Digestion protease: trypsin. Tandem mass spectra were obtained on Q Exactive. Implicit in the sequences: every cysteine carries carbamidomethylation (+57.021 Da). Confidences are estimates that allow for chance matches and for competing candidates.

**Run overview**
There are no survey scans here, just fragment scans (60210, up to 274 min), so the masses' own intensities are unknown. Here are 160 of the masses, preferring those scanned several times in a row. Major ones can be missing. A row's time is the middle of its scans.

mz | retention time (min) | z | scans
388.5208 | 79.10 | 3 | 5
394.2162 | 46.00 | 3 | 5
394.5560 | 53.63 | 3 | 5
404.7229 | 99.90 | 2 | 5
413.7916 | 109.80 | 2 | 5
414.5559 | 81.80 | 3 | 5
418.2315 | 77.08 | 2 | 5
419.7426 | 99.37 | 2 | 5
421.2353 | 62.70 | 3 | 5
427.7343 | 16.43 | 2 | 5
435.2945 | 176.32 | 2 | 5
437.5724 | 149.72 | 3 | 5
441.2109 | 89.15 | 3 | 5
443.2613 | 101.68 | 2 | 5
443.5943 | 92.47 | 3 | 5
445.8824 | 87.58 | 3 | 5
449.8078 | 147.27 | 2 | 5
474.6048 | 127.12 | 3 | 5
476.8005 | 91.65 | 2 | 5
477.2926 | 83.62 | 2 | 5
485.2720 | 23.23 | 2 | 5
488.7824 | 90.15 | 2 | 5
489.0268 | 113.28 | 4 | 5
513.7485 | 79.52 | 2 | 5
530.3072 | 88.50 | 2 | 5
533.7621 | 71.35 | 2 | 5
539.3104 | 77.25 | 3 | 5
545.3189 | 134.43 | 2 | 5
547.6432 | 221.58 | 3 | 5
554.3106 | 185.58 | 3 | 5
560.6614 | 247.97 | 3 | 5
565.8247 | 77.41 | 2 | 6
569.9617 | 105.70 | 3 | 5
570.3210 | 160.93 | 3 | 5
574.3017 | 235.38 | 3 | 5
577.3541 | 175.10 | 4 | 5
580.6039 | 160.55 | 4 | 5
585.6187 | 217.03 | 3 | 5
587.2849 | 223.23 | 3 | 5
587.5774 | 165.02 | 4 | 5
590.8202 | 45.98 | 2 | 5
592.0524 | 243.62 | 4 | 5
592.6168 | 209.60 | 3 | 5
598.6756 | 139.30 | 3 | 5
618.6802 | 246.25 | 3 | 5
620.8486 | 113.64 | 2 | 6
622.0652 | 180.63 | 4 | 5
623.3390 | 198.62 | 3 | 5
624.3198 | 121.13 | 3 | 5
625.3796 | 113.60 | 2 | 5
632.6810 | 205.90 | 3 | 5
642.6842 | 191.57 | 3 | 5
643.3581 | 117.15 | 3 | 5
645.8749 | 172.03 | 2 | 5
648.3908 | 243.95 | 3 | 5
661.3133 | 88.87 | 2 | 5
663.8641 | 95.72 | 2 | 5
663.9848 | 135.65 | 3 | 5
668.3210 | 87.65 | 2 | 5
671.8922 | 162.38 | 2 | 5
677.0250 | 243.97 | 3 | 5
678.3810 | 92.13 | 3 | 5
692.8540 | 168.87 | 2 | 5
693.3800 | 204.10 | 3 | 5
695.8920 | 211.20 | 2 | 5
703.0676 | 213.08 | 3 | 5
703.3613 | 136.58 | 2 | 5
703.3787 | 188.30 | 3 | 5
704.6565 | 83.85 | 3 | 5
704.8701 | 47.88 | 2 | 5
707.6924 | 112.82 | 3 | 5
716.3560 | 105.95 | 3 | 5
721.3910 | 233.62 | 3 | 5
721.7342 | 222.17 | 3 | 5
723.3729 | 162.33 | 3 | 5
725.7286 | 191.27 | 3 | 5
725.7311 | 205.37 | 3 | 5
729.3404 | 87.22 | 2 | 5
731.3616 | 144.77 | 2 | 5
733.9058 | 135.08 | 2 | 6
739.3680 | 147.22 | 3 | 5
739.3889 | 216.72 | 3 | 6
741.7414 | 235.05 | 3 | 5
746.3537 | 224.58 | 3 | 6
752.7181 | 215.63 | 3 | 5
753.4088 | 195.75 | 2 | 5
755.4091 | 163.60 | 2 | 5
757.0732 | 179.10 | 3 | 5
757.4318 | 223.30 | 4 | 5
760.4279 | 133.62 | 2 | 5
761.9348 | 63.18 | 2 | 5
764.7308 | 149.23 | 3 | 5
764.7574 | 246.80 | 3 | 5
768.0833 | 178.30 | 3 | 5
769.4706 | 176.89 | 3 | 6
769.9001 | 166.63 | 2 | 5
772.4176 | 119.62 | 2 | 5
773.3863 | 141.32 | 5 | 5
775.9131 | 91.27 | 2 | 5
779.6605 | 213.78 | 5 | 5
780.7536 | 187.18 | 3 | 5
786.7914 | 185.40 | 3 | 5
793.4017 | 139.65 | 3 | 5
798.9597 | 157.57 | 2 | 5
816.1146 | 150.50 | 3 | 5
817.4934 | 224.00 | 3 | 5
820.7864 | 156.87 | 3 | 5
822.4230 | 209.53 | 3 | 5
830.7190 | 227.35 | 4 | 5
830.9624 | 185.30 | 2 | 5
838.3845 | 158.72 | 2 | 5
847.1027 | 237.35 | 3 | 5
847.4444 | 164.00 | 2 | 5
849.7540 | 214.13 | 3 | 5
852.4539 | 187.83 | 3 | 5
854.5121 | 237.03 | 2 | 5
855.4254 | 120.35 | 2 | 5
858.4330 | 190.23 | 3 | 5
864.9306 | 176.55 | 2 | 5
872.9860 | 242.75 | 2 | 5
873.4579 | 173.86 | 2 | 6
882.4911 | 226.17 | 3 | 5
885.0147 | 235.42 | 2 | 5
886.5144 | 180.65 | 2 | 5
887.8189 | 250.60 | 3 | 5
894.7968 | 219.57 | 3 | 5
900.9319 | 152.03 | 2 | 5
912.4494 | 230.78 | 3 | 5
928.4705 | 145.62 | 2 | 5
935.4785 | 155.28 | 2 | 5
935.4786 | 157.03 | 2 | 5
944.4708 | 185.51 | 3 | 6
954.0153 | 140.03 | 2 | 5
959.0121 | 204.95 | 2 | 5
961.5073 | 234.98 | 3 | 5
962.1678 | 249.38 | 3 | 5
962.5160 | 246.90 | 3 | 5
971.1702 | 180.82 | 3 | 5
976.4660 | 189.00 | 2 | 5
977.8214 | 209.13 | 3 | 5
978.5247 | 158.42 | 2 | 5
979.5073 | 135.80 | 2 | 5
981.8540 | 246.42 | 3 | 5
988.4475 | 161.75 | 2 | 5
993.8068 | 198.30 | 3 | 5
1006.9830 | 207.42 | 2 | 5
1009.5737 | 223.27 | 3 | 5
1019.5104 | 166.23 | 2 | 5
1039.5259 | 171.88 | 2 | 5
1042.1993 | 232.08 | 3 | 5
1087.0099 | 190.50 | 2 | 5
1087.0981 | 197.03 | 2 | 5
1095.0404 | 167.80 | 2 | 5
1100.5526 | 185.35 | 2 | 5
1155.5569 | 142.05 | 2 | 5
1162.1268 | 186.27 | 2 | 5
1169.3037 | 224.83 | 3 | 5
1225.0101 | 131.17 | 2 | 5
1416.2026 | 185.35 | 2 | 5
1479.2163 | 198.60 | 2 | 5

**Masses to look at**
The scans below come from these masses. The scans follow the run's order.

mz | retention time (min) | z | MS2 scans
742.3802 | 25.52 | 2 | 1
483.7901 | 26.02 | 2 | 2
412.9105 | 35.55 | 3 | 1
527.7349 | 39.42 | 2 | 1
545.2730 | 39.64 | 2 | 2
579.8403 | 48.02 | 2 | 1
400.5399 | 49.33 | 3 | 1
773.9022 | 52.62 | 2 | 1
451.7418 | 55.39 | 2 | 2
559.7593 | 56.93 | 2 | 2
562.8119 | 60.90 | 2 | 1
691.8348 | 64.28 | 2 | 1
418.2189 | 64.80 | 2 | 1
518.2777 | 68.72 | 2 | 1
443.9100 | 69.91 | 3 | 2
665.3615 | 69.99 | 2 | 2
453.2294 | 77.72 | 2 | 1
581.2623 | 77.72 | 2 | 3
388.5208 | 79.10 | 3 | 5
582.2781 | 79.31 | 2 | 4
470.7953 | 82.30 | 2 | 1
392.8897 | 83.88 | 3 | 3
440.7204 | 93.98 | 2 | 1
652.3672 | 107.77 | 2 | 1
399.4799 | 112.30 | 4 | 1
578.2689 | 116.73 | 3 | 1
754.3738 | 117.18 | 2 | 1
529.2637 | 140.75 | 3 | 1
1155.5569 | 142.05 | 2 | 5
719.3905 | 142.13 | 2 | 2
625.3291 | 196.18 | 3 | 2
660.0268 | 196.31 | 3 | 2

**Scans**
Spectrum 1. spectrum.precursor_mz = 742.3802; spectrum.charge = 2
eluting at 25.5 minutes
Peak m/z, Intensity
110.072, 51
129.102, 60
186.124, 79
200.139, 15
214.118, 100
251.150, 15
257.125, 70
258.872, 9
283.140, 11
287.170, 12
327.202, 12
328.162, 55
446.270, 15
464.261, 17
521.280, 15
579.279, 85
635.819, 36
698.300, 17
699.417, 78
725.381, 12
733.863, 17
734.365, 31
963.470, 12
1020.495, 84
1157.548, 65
Assignment: unidentified

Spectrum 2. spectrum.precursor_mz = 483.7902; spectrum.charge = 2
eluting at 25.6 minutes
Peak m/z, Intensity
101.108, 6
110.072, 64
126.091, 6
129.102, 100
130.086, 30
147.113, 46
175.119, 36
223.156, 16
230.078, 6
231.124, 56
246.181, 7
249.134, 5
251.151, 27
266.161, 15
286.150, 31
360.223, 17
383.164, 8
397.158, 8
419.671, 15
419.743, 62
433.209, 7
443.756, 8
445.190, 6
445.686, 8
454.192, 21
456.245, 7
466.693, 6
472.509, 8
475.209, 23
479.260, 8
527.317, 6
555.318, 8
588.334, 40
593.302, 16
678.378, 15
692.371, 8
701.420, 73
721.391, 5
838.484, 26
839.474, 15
Assignment: KHLIDNVK (secure)
Ion assignments:
- 101.108: a1
- 110.072: imm. H
- 129.102: y1-H2O
- 130.086: y1-NH3
- 147.113: y1
- 223.156: internal-HL-CO
- 230.078: internal-DN
- 246.181: y2
- 249.134: b2-NH3
- 251.151: internal-HL
- 266.161: b2
- 360.223: y3
- 419.743: y7 2+
- 456.245: internal-LIDN
- 479.260: internal-HLID
- 588.334: y5
- 701.420: y6
- 721.391: b6
- 838.484: y7

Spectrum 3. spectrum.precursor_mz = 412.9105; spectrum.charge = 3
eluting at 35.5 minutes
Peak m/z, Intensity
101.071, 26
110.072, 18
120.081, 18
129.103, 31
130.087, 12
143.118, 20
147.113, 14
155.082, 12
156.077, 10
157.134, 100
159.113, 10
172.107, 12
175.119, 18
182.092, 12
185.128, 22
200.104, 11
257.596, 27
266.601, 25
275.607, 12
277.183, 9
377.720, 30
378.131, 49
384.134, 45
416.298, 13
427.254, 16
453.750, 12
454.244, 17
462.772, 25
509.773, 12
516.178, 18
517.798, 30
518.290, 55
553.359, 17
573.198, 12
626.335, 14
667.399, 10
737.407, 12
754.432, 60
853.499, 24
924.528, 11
Assignment: ALQAVSNHLRK (secure)
Ion assignments:
- 101.071: imm. Q
- 110.072: imm. H
- 129.103: y1-H2O
- 130.087: y1-NH3
- 147.113: y1
- 157.134: a2
- 172.107: internal-QA-CO
- 185.128: b2
- 200.104: internal-QA
- 277.183: y4 2+
- 377.720: y6 2+
- 416.298: y3
- 427.254: y7 2+
- 462.772: y8 2+
- 517.798: y9-H2O 2+
- 518.290: y9-NH3 2+
- 553.359: y4
- 667.399: y5
- 737.407: y6-NH3
- 754.432: y6
- 853.499: y7

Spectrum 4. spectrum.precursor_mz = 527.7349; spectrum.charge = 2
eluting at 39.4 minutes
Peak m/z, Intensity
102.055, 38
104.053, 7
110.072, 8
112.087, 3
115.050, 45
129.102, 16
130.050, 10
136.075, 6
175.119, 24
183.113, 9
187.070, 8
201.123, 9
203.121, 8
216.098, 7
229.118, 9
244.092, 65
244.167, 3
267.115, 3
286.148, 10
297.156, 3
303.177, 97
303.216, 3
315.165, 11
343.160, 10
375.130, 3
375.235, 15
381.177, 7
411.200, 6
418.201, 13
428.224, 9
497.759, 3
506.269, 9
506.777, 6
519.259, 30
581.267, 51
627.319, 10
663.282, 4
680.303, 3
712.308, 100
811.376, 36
Assignment: GGEVMYDQR (secure)
Ion assignments:
- 102.055: imm. E
- 104.053: imm. M
- 112.087: imm. R-NH3
- 115.050: b2
- 136.075: imm. Y
- 175.119: y1
- 187.070: internal-GE
- 201.123: internal-EV-CO
- 216.098: a3
- 229.118: internal-EV
- 244.092: b3
- 286.148: y2-NH3
- 303.177: y2
- 315.165: a4
- 343.160: b4
- 418.201: y3
- 581.267: y4
- 712.308: y5
- 811.376: y6

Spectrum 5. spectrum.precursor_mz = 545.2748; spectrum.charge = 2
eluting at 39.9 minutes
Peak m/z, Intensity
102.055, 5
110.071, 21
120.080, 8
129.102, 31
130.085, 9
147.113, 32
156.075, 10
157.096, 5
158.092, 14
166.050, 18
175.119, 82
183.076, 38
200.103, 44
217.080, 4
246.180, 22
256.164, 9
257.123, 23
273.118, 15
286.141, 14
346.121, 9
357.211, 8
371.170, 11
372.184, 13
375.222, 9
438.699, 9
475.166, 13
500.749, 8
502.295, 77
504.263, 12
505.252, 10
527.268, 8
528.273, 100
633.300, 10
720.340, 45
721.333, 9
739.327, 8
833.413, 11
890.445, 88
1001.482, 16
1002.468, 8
Assignment: AQGLSEEEVK (secure)
Ion assignments:
- 102.055: imm. E
- 129.102: y1-H2O
- 130.085: y1-NH3
- 147.113: y1
- 183.076: b2-NH3
- 200.103: b2
- 217.080: internal-SE
- 246.180: y2
- 257.123: b3
- 346.121: internal-SEE
- 357.211: y3-H2O
- 375.222: y3
- 475.166: internal-SEEE
- 500.749: y9-H2O 2+
- 504.263: y4
- 633.300: y5
- 720.340: y6
- 833.413: y7
- 890.445: y8
- 1001.482: y9-NH3

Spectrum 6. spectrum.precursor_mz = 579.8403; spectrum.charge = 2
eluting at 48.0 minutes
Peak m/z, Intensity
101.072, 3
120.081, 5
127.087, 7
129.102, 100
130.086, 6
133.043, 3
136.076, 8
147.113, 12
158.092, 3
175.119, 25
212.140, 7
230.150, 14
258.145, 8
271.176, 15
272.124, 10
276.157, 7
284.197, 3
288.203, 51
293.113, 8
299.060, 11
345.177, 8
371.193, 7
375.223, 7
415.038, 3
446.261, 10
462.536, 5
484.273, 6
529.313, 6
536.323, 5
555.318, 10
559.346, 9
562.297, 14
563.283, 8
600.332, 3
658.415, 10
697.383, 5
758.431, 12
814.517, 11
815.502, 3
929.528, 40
Assignment: TKDGVVLAVEK (secure)
Ion assignments:
- 129.102: y1-H2O
- 130.086: y1-NH3
- 147.113: y1
- 212.140: b2-H2O
- 230.150: b2
- 258.145: y2-H2O
- 271.176: y5-H2O 2+
- 272.124: internal-DGV
- 276.157: y2
- 284.197: internal-VLA
- 345.177: b3
- 371.193: internal-DGVV
- 375.223: y3
- 446.261: y4
- 529.313: y10 2+
- 559.346: y5
- 600.332: b6
- 658.415: y6
- 814.517: y8
- 929.528: y9

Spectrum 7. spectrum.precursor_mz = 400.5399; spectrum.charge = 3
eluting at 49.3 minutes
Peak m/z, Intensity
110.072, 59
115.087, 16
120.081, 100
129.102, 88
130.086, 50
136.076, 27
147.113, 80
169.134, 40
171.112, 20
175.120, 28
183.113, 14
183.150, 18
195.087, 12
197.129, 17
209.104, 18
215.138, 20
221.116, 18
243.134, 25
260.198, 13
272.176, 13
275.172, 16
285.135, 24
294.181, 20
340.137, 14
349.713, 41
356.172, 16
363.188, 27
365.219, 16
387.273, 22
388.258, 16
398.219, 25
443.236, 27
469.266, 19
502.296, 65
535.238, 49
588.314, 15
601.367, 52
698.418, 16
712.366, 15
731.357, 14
Assignment: RHGHAFEAFK (uncertain)
Ion assignments:
- 110.072: imm. H
- 120.081: imm. F
- 129.102: y1-H2O
- 130.086: y1-NH3
- 147.113: y1
- 183.113: y3 2+
- 294.181: y2
- 356.172: internal-HAF
- 365.219: y3
- 712.366: y6

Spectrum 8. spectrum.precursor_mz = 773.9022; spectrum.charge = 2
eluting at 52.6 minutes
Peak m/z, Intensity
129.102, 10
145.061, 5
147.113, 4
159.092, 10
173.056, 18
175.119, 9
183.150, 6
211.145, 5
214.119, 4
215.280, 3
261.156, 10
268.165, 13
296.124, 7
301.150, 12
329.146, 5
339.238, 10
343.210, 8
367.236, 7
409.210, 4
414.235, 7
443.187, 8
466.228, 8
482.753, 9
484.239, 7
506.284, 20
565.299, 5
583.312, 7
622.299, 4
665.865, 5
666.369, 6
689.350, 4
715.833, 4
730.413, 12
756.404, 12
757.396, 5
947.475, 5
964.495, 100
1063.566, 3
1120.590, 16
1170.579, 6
Assignment: ESPLGVPTQSAHPAR (probable)
Ion assignments:
- 175.119: y1
- 183.150: internal-PL-CO
- 211.145: internal-PL
- 268.165: internal-PLG
- 296.124: b3-H2O
- 343.210: y3
- 367.236: internal-PLGV
- 409.210: b4-H2O
- 466.228: b5-H2O
- 482.753: y9 2+
- 484.239: b5
- 565.299: b6-H2O
- 583.312: b6
- 622.299: internal-PTQSAH
- 665.865: y13 2+
- 666.369: y13 2+ isotope
- 947.475: y9-NH3
- 964.495: y9
- 1063.566: y10
- 1120.590: y11

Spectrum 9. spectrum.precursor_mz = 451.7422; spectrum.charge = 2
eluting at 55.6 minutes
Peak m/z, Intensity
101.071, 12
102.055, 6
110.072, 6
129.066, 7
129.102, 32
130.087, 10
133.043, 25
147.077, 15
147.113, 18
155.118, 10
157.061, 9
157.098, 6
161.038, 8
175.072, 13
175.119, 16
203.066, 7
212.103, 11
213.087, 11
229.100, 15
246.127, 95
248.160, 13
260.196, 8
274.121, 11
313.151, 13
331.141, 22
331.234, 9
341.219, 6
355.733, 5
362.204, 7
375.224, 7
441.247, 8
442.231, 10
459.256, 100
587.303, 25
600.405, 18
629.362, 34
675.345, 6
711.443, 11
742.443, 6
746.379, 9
Assignment: CLGIPNTK (secure)
Ion assignments:
- 129.102: y1-H2O
- 130.087: y1-NH3
- 133.043: a1
- 147.113: y1
- 212.103: internal-PN
- 246.127: a2
- 248.160: y2
- 274.121: b2
- 313.151: internal-PNT
- 331.141: b3
- 362.204: y3
- 441.247: y4-H2O
- 442.231: y4-NH3
- 459.256: y4
- 629.362: y6
- 742.443: y7

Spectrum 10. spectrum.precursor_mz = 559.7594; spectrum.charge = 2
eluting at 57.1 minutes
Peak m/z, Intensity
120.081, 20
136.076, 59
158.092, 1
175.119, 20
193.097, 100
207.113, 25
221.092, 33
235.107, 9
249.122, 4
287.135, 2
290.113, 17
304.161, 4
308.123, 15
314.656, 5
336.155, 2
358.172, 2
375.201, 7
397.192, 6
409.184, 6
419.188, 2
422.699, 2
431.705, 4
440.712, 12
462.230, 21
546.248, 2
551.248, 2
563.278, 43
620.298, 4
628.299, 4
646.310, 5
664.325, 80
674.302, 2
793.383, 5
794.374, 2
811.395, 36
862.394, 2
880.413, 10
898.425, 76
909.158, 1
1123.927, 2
Assignment: GYSFTTSAER (secure)
Ion assignments:
- 120.081: imm. F
- 136.076: imm. Y
- 158.092: y1-NH3
- 175.119: y1
- 193.097: a2
- 207.113: internal-SF-CO
- 221.092: b2
- 235.107: internal-SF
- 249.122: internal-FT
- 287.135: y2-NH3
- 290.113: b3-H2O
- 304.161: y2
- 308.123: b3
- 336.155: internal-SFT
- 358.172: y3-NH3
- 375.201: y3
- 397.192: y7-H2O 2+
- 440.712: y8-H2O 2+
- 462.230: y4
- 546.248: y5-NH3
- 551.248: prec-NH3 2+
- 563.278: y5
- 646.310: y6-H2O
- 664.325: y6
- 793.383: y7-H2O
- 794.374: y7-NH3
- 811.395: y7
- 880.413: y8-H2O
- 898.425: y8

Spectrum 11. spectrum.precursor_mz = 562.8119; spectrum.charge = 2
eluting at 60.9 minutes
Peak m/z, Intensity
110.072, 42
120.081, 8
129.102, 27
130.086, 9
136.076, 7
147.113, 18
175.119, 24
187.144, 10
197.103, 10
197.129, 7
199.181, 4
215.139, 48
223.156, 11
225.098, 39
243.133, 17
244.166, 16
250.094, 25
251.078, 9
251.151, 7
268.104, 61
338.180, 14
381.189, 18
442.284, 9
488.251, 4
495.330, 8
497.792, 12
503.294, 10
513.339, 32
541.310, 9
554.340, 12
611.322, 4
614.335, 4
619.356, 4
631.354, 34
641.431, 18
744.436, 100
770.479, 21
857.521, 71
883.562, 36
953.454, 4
Assignment: (carb)-SHIIQQSIR (probable)
Ion assignments:
- 110.072: imm. H
- 175.119: y1
- 223.156: internal-HI-CO
- 250.094: b2-H2O
- 251.151: internal-HI
- 268.104: b2
- 381.189: b3
- 497.792: y8 2+
- 503.294: y4
- 631.354: y5
- 744.436: y6
- 857.521: y7

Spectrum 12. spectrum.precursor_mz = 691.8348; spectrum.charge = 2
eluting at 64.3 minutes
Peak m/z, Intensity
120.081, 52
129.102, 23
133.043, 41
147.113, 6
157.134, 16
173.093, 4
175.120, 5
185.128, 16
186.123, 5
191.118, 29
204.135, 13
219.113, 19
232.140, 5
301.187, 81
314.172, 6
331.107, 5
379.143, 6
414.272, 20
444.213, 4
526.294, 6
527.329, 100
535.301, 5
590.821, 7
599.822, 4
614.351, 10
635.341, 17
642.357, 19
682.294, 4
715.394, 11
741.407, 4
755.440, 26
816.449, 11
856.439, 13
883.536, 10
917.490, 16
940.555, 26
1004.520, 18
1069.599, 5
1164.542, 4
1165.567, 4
Assignment: FACSTTTAELPGK (secure)
Ion assignments:
- 120.081: imm. F
- 129.102: y1-H2O
- 133.043: imm. C(cam)
- 147.113: y1
- 173.093: internal-TA
- 186.123: y2-H2O
- 191.118: a2
- 204.135: y2
- 219.113: b2
- 301.187: y3
- 379.143: b3
- 414.272: y4
- 526.294: y5-NH3
- 614.351: y6
- 715.394: y7
- 816.449: y8
- 917.490: y9
- 1004.520: y10
- 1164.542: y11
Likely co-fragmented peptide: LAEEGKLDPVVGR (2+, m/z 691.89): y1 175.120, b2 185.128, y2 232.140, b3 314.172, y5 527.329, y6 642.357, y7 755.440, b8 856.439, y8 883.536, y9 940.555, y10 1069.599

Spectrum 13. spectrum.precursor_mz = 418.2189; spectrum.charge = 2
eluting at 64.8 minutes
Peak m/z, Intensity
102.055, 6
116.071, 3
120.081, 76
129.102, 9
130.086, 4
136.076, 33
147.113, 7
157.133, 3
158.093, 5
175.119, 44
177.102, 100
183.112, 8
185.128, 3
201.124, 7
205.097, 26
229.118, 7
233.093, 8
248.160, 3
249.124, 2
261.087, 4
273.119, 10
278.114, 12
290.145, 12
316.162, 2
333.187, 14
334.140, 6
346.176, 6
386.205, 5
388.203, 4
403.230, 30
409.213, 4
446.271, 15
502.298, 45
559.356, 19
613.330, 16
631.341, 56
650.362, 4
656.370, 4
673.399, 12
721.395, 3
Assignment: GFEVIDR (uncertain); else GFEVLDR (uncertain)
Ion assignments, assuming the first:
- 102.055: imm. E
- 120.081: imm. F
- 158.093: y1-NH3
- 175.119: y1
- 177.102: a2
- 201.124: internal-EV-CO
- 205.097: b2
- 229.118: internal-EV
- 273.119: y2-NH3
- 290.145: y2
- 334.140: b3
- 386.205: y3-NH3
- 403.230: y3
- 409.213: prec-H2O 2+
- 502.298: y4
- 613.330: y5-H2O
- 631.341: y5

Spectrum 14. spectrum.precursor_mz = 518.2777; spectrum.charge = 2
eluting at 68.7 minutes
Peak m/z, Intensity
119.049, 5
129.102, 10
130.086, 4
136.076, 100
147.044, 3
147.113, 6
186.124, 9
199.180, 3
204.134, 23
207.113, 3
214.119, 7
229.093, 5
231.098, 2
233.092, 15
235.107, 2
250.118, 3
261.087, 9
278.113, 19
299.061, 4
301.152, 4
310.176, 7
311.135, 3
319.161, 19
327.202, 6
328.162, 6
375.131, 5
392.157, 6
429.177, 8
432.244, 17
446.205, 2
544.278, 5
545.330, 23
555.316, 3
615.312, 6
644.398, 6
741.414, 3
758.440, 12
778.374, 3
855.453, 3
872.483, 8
Assignment: YNNVLLDGK (secure)
Ion assignments:
- 129.102: y1-H2O
- 130.086: y1-NH3
- 136.076: imm. Y
- 147.113: y1
- 186.124: y2-H2O
- 204.134: y2
- 214.119: internal-NV
- 229.093: internal-NN
- 250.118: a2
- 261.087: b2-NH3
- 278.113: b2
- 301.152: y3-H2O
- 319.161: y3
- 327.202: internal-NVL
- 328.162: internal-NNV
- 375.131: b3-NH3
- 392.157: b3
- 432.244: y4
- 545.330: y5
- 644.398: y6
- 741.414: y7-NH3
- 758.440: y7
- 855.453: y8-NH3
- 872.483: y8

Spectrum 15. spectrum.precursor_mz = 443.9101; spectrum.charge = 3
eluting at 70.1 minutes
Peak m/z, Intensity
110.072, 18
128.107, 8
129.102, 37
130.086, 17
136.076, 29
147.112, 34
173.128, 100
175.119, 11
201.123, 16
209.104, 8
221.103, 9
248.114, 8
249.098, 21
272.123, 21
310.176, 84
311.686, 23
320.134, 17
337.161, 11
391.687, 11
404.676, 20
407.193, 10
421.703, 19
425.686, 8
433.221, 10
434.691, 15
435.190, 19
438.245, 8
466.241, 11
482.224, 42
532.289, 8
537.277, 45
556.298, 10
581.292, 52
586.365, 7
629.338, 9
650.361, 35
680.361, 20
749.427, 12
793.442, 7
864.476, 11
Assignment: SIQHALVVGDYK (secure)
Ion assignments:
- 110.072: imm. H
- 129.102: y1-H2O
- 130.086: y1-NH3
- 136.076: imm. Y
- 147.112: y1
- 173.128: a2
- 201.123: b2
- 209.104: internal-HA
- 272.123: internal-VGD
- 310.176: y2
- 337.161: internal-QHA
- 407.193: y3-H2O
- 435.190: internal-VGDY
- 438.245: a4
- 466.241: b4
- 482.224: y4
- 537.277: b5
- 556.298: y10-H2O 2+
- 581.292: y5
- 650.361: b6
- 680.361: y6
- 749.427: b7
- 793.442: y7
- 864.476: y8

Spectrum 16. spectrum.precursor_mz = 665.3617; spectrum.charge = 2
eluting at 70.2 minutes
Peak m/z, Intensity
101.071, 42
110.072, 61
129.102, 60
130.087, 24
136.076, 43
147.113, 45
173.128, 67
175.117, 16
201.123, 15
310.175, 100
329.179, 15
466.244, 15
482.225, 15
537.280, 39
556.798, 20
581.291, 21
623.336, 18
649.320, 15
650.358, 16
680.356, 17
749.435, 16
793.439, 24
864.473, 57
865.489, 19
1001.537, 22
The same neutral mass as scan 15, in a different charge state and at about the same time. The peaks in common include scan 15's b7, y1, y2, y4, y5, y6, y7 and y8.
Assignment: SIQHALVVGDYK (secure)
Ion assignments:
- 101.071: imm. Q
- 110.072: imm. H
- 129.102: y1-H2O
- 130.087: y1-NH3
- 136.076: imm. Y
- 147.113: y1
- 173.128: a2
- 201.123: b2
- 310.175: y2
- 329.179: b3
- 466.244: b4
- 482.225: y4
- 537.280: b5
- 556.798: y10-NH3 2+
- 581.291: y5
- 650.358: b6
- 680.356: y6
- 749.435: b7
- 793.439: y7
- 864.473: y8
- 1001.537: y9

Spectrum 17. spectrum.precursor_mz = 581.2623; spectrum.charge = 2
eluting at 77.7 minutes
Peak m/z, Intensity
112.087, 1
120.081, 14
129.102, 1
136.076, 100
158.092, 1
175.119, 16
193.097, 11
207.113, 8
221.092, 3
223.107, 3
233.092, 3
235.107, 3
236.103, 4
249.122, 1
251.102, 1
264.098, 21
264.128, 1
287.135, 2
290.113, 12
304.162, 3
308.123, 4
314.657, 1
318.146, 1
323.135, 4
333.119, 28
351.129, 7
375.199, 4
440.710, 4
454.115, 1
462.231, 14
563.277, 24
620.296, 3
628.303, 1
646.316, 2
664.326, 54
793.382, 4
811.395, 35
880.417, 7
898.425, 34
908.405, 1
Compared with scan 10, the neutral mass is about 43.01 Da heavier. The peaks in common include that scan's y1, y2, y3, y4, y5, y6, y7 and y8. Moved by the same mass: that scan's b2 to 264.098, b3 to 351.129.
Assignment: (carb)-GYSFTTSAER (probable)
Ion assignments:
- 112.087: imm. R-NH3
- 120.081: imm. F
- 136.076: imm. Y
- 158.092: y1-NH3
- 175.119: y1
- 207.113: internal-SF-CO
- 223.107: internal-YS-CO
- 233.092: internal-YS-H2O
- 235.107: internal-SF
- 236.103: a2
- 249.122: internal-FT
- 251.102: internal-YS
- 264.098: b2
- 287.135: y2-NH3
- 304.162: y2
- 323.135: a3
- 333.119: b3-H2O
- 351.129: b3
- 375.199: y3
- 440.710: y8-H2O 2+
- 462.231: y4
- 563.277: y5
- 646.316: y6-H2O
- 664.326: y6
- 793.382: y7-H2O
- 811.395: y7
- 880.417: y8-H2O
- 898.425: y8

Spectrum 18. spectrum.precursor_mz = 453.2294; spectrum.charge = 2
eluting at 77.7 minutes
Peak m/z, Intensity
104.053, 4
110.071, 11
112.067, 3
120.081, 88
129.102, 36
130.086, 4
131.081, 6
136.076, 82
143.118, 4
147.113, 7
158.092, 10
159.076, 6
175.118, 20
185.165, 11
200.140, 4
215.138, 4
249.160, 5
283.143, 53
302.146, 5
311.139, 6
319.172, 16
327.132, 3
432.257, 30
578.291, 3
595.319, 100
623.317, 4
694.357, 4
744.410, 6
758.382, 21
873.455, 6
Assignment: FYYLSGR (secure)
Ion assignments:
- 120.081: imm. F
- 136.076: imm. Y
- 158.092: y1-NH3
- 175.118: y1
- 283.143: a2
- 302.146: y3-NH3
- 311.139: b2
- 319.172: y3
- 327.132: internal-YY
- 432.257: y4
- 578.291: y5-NH3
- 595.319: y5
- 758.382: y6

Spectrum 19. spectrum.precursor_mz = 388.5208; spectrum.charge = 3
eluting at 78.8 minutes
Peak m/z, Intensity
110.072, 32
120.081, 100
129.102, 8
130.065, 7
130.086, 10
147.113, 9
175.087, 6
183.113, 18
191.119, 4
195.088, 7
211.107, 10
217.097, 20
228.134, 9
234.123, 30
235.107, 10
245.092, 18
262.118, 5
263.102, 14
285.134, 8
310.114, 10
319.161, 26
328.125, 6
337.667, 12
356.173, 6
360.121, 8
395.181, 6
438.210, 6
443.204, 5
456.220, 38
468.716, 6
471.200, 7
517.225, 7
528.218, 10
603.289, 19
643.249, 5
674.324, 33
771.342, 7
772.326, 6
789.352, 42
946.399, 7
Assignment: LNFDAFHGDK (secure)
Ion assignments:
- 110.072: imm. H
- 120.081: imm. F
- 129.102: y1-H2O
- 130.086: y1-NH3
- 147.113: y1
- 195.088: internal-HG
- 211.107: b2-NH3
- 228.134: b2
- 234.123: internal-NF-CO
- 235.107: internal-FD-CO
- 262.118: internal-NF
- 263.102: internal-FD
- 285.134: internal-FH
- 310.114: internal-HGD
- 319.161: y3
- 337.667: y6 2+
- 356.173: internal-AFH
- 395.181: y7 2+
- 438.210: y4-H2O
- 443.204: b8-NH3 2+
- 456.220: y4
- 468.716: y8 2+
- 471.200: internal-DAFH
- 517.225: y9-NH3 2+
- 603.289: y5
- 674.324: y6
- 771.342: y7-H2O
- 772.326: y7-NH3
- 789.352: y7

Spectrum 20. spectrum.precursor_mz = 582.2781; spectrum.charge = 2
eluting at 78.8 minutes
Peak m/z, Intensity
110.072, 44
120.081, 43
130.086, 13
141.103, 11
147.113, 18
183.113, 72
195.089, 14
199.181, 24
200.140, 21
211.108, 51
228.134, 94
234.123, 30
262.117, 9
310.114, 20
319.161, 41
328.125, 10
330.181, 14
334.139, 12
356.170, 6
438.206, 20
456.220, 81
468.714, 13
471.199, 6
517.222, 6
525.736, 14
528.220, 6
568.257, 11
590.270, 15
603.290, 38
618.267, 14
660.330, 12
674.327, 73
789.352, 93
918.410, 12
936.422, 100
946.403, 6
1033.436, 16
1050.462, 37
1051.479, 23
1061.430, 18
The same neutral mass as scan 19, in a different charge state and at about the same time. Recurring here: scan 19's b2, y1, y3, y4, y5, y6, y7 and y8 2+.
Assignment: LNFDAFHGDK (secure)
Ion assignments:
- 110.072: imm. H
- 120.081: imm. F
- 130.086: y1-NH3
- 147.113: y1
- 195.089: internal-HG
- 200.140: a2
- 211.108: b2-NH3
- 228.134: b2
- 234.123: internal-NF-CO
- 262.117: internal-NF
- 310.114: internal-HGD
- 319.161: y3
- 334.139: internal-FDA
- 356.170: internal-AFH
- 438.206: y4-H2O
- 456.220: y4
- 468.714: y8 2+
- 471.199: internal-DAFH
- 517.222: y9-NH3 2+
- 525.736: y9 2+
- 603.290: y5
- 674.327: y6
- 789.352: y7
- 918.410: y8-H2O
- 936.422: y8
- 1033.436: y9-NH3
- 1050.462: y9

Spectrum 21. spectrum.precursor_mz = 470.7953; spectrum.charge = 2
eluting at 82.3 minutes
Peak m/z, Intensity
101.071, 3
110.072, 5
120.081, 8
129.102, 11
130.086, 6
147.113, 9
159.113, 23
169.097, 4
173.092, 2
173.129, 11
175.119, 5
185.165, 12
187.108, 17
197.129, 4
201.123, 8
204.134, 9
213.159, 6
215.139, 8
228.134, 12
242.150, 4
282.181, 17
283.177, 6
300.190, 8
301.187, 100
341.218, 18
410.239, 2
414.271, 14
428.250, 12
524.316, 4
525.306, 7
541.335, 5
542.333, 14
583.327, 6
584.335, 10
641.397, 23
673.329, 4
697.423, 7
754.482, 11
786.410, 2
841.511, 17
Assignment: VSLVQIPGK (secure)
Ion assignments:
- 101.071: imm. Q
- 129.102: y1-H2O
- 130.086: y1-NH3
- 147.113: y1
- 159.113: a2
- 169.097: b2-H2O
- 173.129: internal-SL-CO
- 185.165: internal-LV-CO
- 187.108: b2
- 201.123: internal-SL
- 204.134: y2
- 213.159: internal-LV
- 228.134: internal-VQ
- 242.150: internal-QI
- 282.181: b3-H2O
- 283.177: y3-H2O
- 300.190: b3
- 301.187: y3
- 341.218: internal-LVQ
- 414.271: y4
- 428.250: internal-SLVQ
- 525.306: y5-NH3
- 542.333: y5
- 641.397: y6
- 754.482: y7
- 841.511: y8

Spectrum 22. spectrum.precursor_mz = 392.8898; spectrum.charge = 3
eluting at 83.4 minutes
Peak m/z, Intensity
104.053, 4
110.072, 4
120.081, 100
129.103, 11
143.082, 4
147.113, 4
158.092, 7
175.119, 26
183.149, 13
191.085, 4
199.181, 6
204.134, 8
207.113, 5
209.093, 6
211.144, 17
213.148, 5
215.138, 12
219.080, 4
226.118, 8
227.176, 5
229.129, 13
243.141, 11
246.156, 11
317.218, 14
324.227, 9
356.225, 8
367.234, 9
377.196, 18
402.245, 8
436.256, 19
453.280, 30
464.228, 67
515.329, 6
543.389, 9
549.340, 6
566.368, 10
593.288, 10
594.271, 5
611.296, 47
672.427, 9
Assignment: NKPIIFSMAR (secure)
Ion assignments:
- 104.053: imm. M
- 120.081: imm. F
- 158.092: y1-NH3
- 175.119: y1
- 183.149: internal-PI-CO
- 191.085: internal-SM-CO
- 199.181: internal-II-CO
- 211.144: internal-PI
- 219.080: internal-SM
- 226.118: b2-NH3
- 227.176: internal-II
- 229.129: y2-NH3
- 246.156: y2
- 324.227: internal-PII
- 377.196: y3
- 436.256: b4-NH3
- 453.280: b4
- 464.228: y4
- 549.340: b5-NH3
- 566.368: b5
- 593.288: y5-H2O
- 594.271: y5-NH3
- 611.296: y5

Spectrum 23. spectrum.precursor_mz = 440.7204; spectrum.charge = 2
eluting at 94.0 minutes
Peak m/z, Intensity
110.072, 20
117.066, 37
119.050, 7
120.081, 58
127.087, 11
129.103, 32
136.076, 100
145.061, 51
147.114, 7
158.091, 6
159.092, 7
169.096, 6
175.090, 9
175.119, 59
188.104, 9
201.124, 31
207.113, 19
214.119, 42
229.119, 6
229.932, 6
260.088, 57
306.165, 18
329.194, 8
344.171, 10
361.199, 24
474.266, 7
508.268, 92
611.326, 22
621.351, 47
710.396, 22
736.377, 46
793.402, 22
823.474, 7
Assignment: SGDIFWR (secure)
Ion assignments:
- 117.066: a2
- 120.081: imm. F
- 145.061: b2
- 158.091: y1-NH3
- 159.092: imm. W
- 175.119: y1
- 201.124: internal-DI-CO
- 229.119: internal-DI
- 260.088: b3
- 344.171: y2-NH3
- 361.199: y2
- 508.268: y3
- 621.351: y4
- 736.377: y5
- 793.402: y6

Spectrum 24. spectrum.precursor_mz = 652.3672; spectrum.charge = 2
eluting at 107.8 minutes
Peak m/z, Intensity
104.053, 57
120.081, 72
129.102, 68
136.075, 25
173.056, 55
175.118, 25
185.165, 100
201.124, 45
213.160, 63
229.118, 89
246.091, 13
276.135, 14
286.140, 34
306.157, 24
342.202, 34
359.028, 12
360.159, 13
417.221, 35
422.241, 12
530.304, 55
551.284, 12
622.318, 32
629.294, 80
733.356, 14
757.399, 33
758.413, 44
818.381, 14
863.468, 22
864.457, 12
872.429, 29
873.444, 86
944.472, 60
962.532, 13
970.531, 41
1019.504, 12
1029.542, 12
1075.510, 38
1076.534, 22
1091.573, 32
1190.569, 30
Assignment: IVEVIQAEFQK (secure)
Ion assignments:
- 120.081: imm. F
- 129.102: y1-H2O
- 185.165: a2
- 213.160: b2
- 342.202: b3
- 422.241: y3
- 551.284: y4
- 622.318: y5
- 733.356: y6-NH3
- 863.468: y7
- 962.532: y8
- 1091.573: y9
Likely co-fragmented peptide: IDMADEVINAGR (2+, m/z 652.32): y1 175.118, b2 229.118, b3 360.159, y4 417.221, y5 530.304, y7 758.413, y8 873.444

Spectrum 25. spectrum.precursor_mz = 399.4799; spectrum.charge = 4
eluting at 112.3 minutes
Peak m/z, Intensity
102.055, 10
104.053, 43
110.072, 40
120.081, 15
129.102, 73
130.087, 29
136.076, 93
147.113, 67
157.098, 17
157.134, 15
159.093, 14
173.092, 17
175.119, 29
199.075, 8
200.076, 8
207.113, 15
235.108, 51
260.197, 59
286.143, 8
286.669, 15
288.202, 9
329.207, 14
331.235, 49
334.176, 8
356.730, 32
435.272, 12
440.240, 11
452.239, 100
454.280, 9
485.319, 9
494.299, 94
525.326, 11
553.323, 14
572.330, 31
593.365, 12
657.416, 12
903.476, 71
Assignment: RKTVTAMDVVYALK (secure)
Ion assignments:
- 104.053: imm. M
- 129.102: y1-H2O
- 130.087: y1-NH3
- 136.076: imm. Y
- 147.113: y1
- 173.092: internal-TA
- 207.113: internal-YA-CO
- 235.108: internal-YA
- 260.197: y2
- 329.207: b6 2+
- 331.235: y3
- 334.176: internal-VYA
- 452.239: b8 2+
- 485.319: b4
- 494.299: y4
- 593.365: y5
- 903.476: b8

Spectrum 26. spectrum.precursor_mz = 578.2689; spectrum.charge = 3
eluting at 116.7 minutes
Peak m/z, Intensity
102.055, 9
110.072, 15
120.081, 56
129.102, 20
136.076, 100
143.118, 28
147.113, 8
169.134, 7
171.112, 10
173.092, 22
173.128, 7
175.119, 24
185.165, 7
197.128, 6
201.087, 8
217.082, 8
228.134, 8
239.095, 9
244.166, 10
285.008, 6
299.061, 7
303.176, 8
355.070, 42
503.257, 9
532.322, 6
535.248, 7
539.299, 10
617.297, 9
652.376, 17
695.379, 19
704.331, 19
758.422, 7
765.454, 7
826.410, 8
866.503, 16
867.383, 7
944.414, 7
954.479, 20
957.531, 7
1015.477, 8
Assignment: SEINAGFFYSNAEQR (secure)
Ion assignments:
- 102.055: imm. E
- 120.081: imm. F
- 136.076: imm. Y
- 175.119: y1
- 217.082: b2
- 303.176: y2
- 503.257: y4
- 617.297: y5
- 704.331: y6

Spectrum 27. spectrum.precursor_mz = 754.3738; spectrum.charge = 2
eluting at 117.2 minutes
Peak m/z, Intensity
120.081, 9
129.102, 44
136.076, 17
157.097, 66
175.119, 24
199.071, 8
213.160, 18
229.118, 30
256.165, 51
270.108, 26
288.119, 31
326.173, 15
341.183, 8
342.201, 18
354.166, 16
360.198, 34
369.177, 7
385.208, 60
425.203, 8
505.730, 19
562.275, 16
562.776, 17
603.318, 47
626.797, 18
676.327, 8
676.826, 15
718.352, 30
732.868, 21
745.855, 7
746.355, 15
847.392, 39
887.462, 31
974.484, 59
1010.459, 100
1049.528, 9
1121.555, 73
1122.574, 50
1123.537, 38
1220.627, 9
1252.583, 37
Assignment: ESAVFSGNLGELER (probable)
Ion assignments:
- 120.081: imm. F
- 175.119: y1
- 199.071: b2-H2O
- 270.108: b3-H2O
- 288.119: b3
- 369.177: b4-H2O
- 603.318: y5
- 745.855: prec-NH3 2+
- 887.462: y8
- 974.484: y9
- 1121.555: y10
- 1220.627: y11

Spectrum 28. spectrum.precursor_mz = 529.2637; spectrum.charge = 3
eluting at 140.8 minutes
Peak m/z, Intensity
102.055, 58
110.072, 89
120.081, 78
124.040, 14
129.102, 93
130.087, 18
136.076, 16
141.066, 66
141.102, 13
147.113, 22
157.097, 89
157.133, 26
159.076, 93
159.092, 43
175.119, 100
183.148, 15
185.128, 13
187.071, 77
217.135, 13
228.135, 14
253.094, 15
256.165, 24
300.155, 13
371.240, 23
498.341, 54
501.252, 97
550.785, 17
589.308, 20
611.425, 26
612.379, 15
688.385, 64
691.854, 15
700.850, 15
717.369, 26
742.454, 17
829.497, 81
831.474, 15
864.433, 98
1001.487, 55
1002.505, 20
Assignment: GEEGLVHFQWLDR (secure)
Ion assignments:
- 102.055: imm. E
- 110.072: imm. H
- 120.081: imm. F
- 159.076: a2
- 159.092: imm. W
- 175.119: y1
- 187.071: b2
- 300.155: internal-EGL
- 501.252: y7 2+
- 550.785: y8 2+
- 589.308: y4
- 691.854: y11-NH3 2+
- 717.369: y5
- 864.433: y6
- 1001.487: y7

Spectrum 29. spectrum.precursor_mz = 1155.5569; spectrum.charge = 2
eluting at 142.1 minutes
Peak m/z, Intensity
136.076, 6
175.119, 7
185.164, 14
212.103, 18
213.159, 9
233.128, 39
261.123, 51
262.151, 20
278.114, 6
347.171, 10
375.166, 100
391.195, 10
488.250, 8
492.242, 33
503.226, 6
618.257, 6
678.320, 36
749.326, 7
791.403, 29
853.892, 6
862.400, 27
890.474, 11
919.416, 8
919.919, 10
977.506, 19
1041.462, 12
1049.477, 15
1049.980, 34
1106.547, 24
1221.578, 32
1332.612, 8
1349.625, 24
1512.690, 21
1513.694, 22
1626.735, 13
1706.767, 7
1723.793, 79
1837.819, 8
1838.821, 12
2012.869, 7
Assignment: no confident match

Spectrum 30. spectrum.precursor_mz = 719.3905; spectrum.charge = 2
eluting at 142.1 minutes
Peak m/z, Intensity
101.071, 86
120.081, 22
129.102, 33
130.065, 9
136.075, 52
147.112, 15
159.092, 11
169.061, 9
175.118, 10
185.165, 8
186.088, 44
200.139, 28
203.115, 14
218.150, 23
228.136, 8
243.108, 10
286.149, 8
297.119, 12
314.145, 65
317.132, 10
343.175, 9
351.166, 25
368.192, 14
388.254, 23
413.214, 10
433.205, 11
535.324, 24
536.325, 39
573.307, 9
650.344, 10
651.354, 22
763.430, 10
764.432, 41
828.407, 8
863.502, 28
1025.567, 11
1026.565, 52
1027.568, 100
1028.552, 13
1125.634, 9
Assignment: ANQVYVIDFGLAK (secure)
Ion assignments:
- 101.071: imm. Q
- 120.081: imm. F
- 129.102: y1-H2O
- 136.075: imm. Y
- 147.112: y1
- 169.061: b2-NH3
- 186.088: b2
- 200.139: y2-H2O
- 218.150: y2
- 286.149: a3
- 297.119: b3-NH3
- 314.145: b3
- 388.254: y4
- 413.214: b4
- 433.205: internal-IDFG
- 535.324: y5
- 650.344: y6
- 763.430: y7
- 1025.567: y9

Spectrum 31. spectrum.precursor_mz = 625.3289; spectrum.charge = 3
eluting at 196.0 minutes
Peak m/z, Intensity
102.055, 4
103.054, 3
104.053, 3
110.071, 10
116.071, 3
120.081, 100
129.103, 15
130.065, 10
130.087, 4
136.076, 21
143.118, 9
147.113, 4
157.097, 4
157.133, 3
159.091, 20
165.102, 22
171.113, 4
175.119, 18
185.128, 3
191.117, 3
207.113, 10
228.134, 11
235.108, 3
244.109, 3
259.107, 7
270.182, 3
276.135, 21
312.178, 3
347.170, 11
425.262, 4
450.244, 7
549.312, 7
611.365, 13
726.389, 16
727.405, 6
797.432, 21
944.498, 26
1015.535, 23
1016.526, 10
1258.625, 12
Assignment: FQAVGLGWAFADSVLHR (secure)
Ion assignments:
- 110.071: imm. H
- 120.081: imm. F
- 129.103: internal-VG-CO
- 143.118: internal-AV-CO
- 157.097: internal-VG
- 159.091: imm. W
- 171.113: internal-AV
- 175.119: y1
- 228.134: internal-AVG
- 244.109: internal-GW
- 259.107: b2-NH3
- 270.182: internal-VGL
- 276.135: b2
- 312.178: y2
- 347.170: b3
- 425.262: y3
- 611.365: y5
- 726.389: y6
- 797.432: y7
- 944.498: y8
- 1015.535: y9
- 1258.625: y11

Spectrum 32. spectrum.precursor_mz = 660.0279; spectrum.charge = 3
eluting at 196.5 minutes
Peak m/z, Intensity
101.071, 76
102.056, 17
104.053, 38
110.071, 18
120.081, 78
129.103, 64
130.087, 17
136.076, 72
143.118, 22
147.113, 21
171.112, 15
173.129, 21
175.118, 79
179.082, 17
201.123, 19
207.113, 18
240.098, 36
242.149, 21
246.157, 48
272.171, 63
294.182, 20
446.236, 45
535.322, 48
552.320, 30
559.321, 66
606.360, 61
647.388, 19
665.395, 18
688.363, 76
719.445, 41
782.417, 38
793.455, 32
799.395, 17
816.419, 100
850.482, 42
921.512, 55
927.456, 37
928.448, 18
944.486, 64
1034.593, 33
Assignment: AVGVGTVGSSEAIMLAGLAFK (probable)
Ion assignments:
- 102.056: imm. E
- 104.053: imm. M
- 120.081: imm. F
- 129.103: y1-H2O
- 130.087: y1-NH3
- 143.118: a2
- 147.113: y1
- 171.112: b2
- 242.149: internal-LAG
- 294.182: y2
- 535.322: y5
- 606.360: y6
- 719.445: y7
- 850.482: y8
- 1034.593: y10

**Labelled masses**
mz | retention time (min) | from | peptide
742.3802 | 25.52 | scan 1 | unassigned
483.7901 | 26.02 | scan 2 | KHLIDNVK
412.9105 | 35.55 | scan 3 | ALQAVSNHLRK
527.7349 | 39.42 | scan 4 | GGEVMYDQR
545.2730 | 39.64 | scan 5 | AQGLSEEEVK
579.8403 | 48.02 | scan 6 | TKDGVVLAVEK
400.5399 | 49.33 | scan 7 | RHGHAFEAFK (uncertain)
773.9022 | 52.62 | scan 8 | ESPLGVPTQSAHPAR
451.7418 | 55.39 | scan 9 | CLGIPNTK
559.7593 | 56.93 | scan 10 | GYSFTTSAER
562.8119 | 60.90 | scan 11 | (carb)-SHIIQQSIR
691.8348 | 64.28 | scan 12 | FACSTTTAELPGK
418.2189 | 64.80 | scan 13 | GFEVIDR (I or L uncertain)
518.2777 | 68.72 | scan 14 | YNNVLLDGK
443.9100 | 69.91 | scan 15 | SIQHALVVGDYK
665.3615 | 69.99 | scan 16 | SIQHALVVGDYK
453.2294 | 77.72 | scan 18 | FYYLSGR
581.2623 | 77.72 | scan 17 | (carb)-GYSFTTSAER
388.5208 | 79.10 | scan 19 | LNFDAFHGDK
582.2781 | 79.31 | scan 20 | LNFDAFHGDK
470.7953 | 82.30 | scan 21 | VSLVQIPGK
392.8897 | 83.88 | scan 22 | NKPIIFSMAR
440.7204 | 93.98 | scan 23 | SGDIFWR
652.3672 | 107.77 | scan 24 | IVEVIQAEFQK
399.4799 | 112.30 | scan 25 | RKTVTAMDVVYALK
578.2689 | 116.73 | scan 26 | SEINAGFFYSNAEQR
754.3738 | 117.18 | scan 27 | ESAVFSGNLGELER
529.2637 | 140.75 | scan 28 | GEEGLVHFQWLDR
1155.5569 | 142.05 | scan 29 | unassigned
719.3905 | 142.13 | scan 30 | ANQVYVIDFGLAK
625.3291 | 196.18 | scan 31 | FQAVGLGWAFADSVLHR
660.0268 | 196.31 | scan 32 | AVGVGTVGSSEAIMLAGLAFK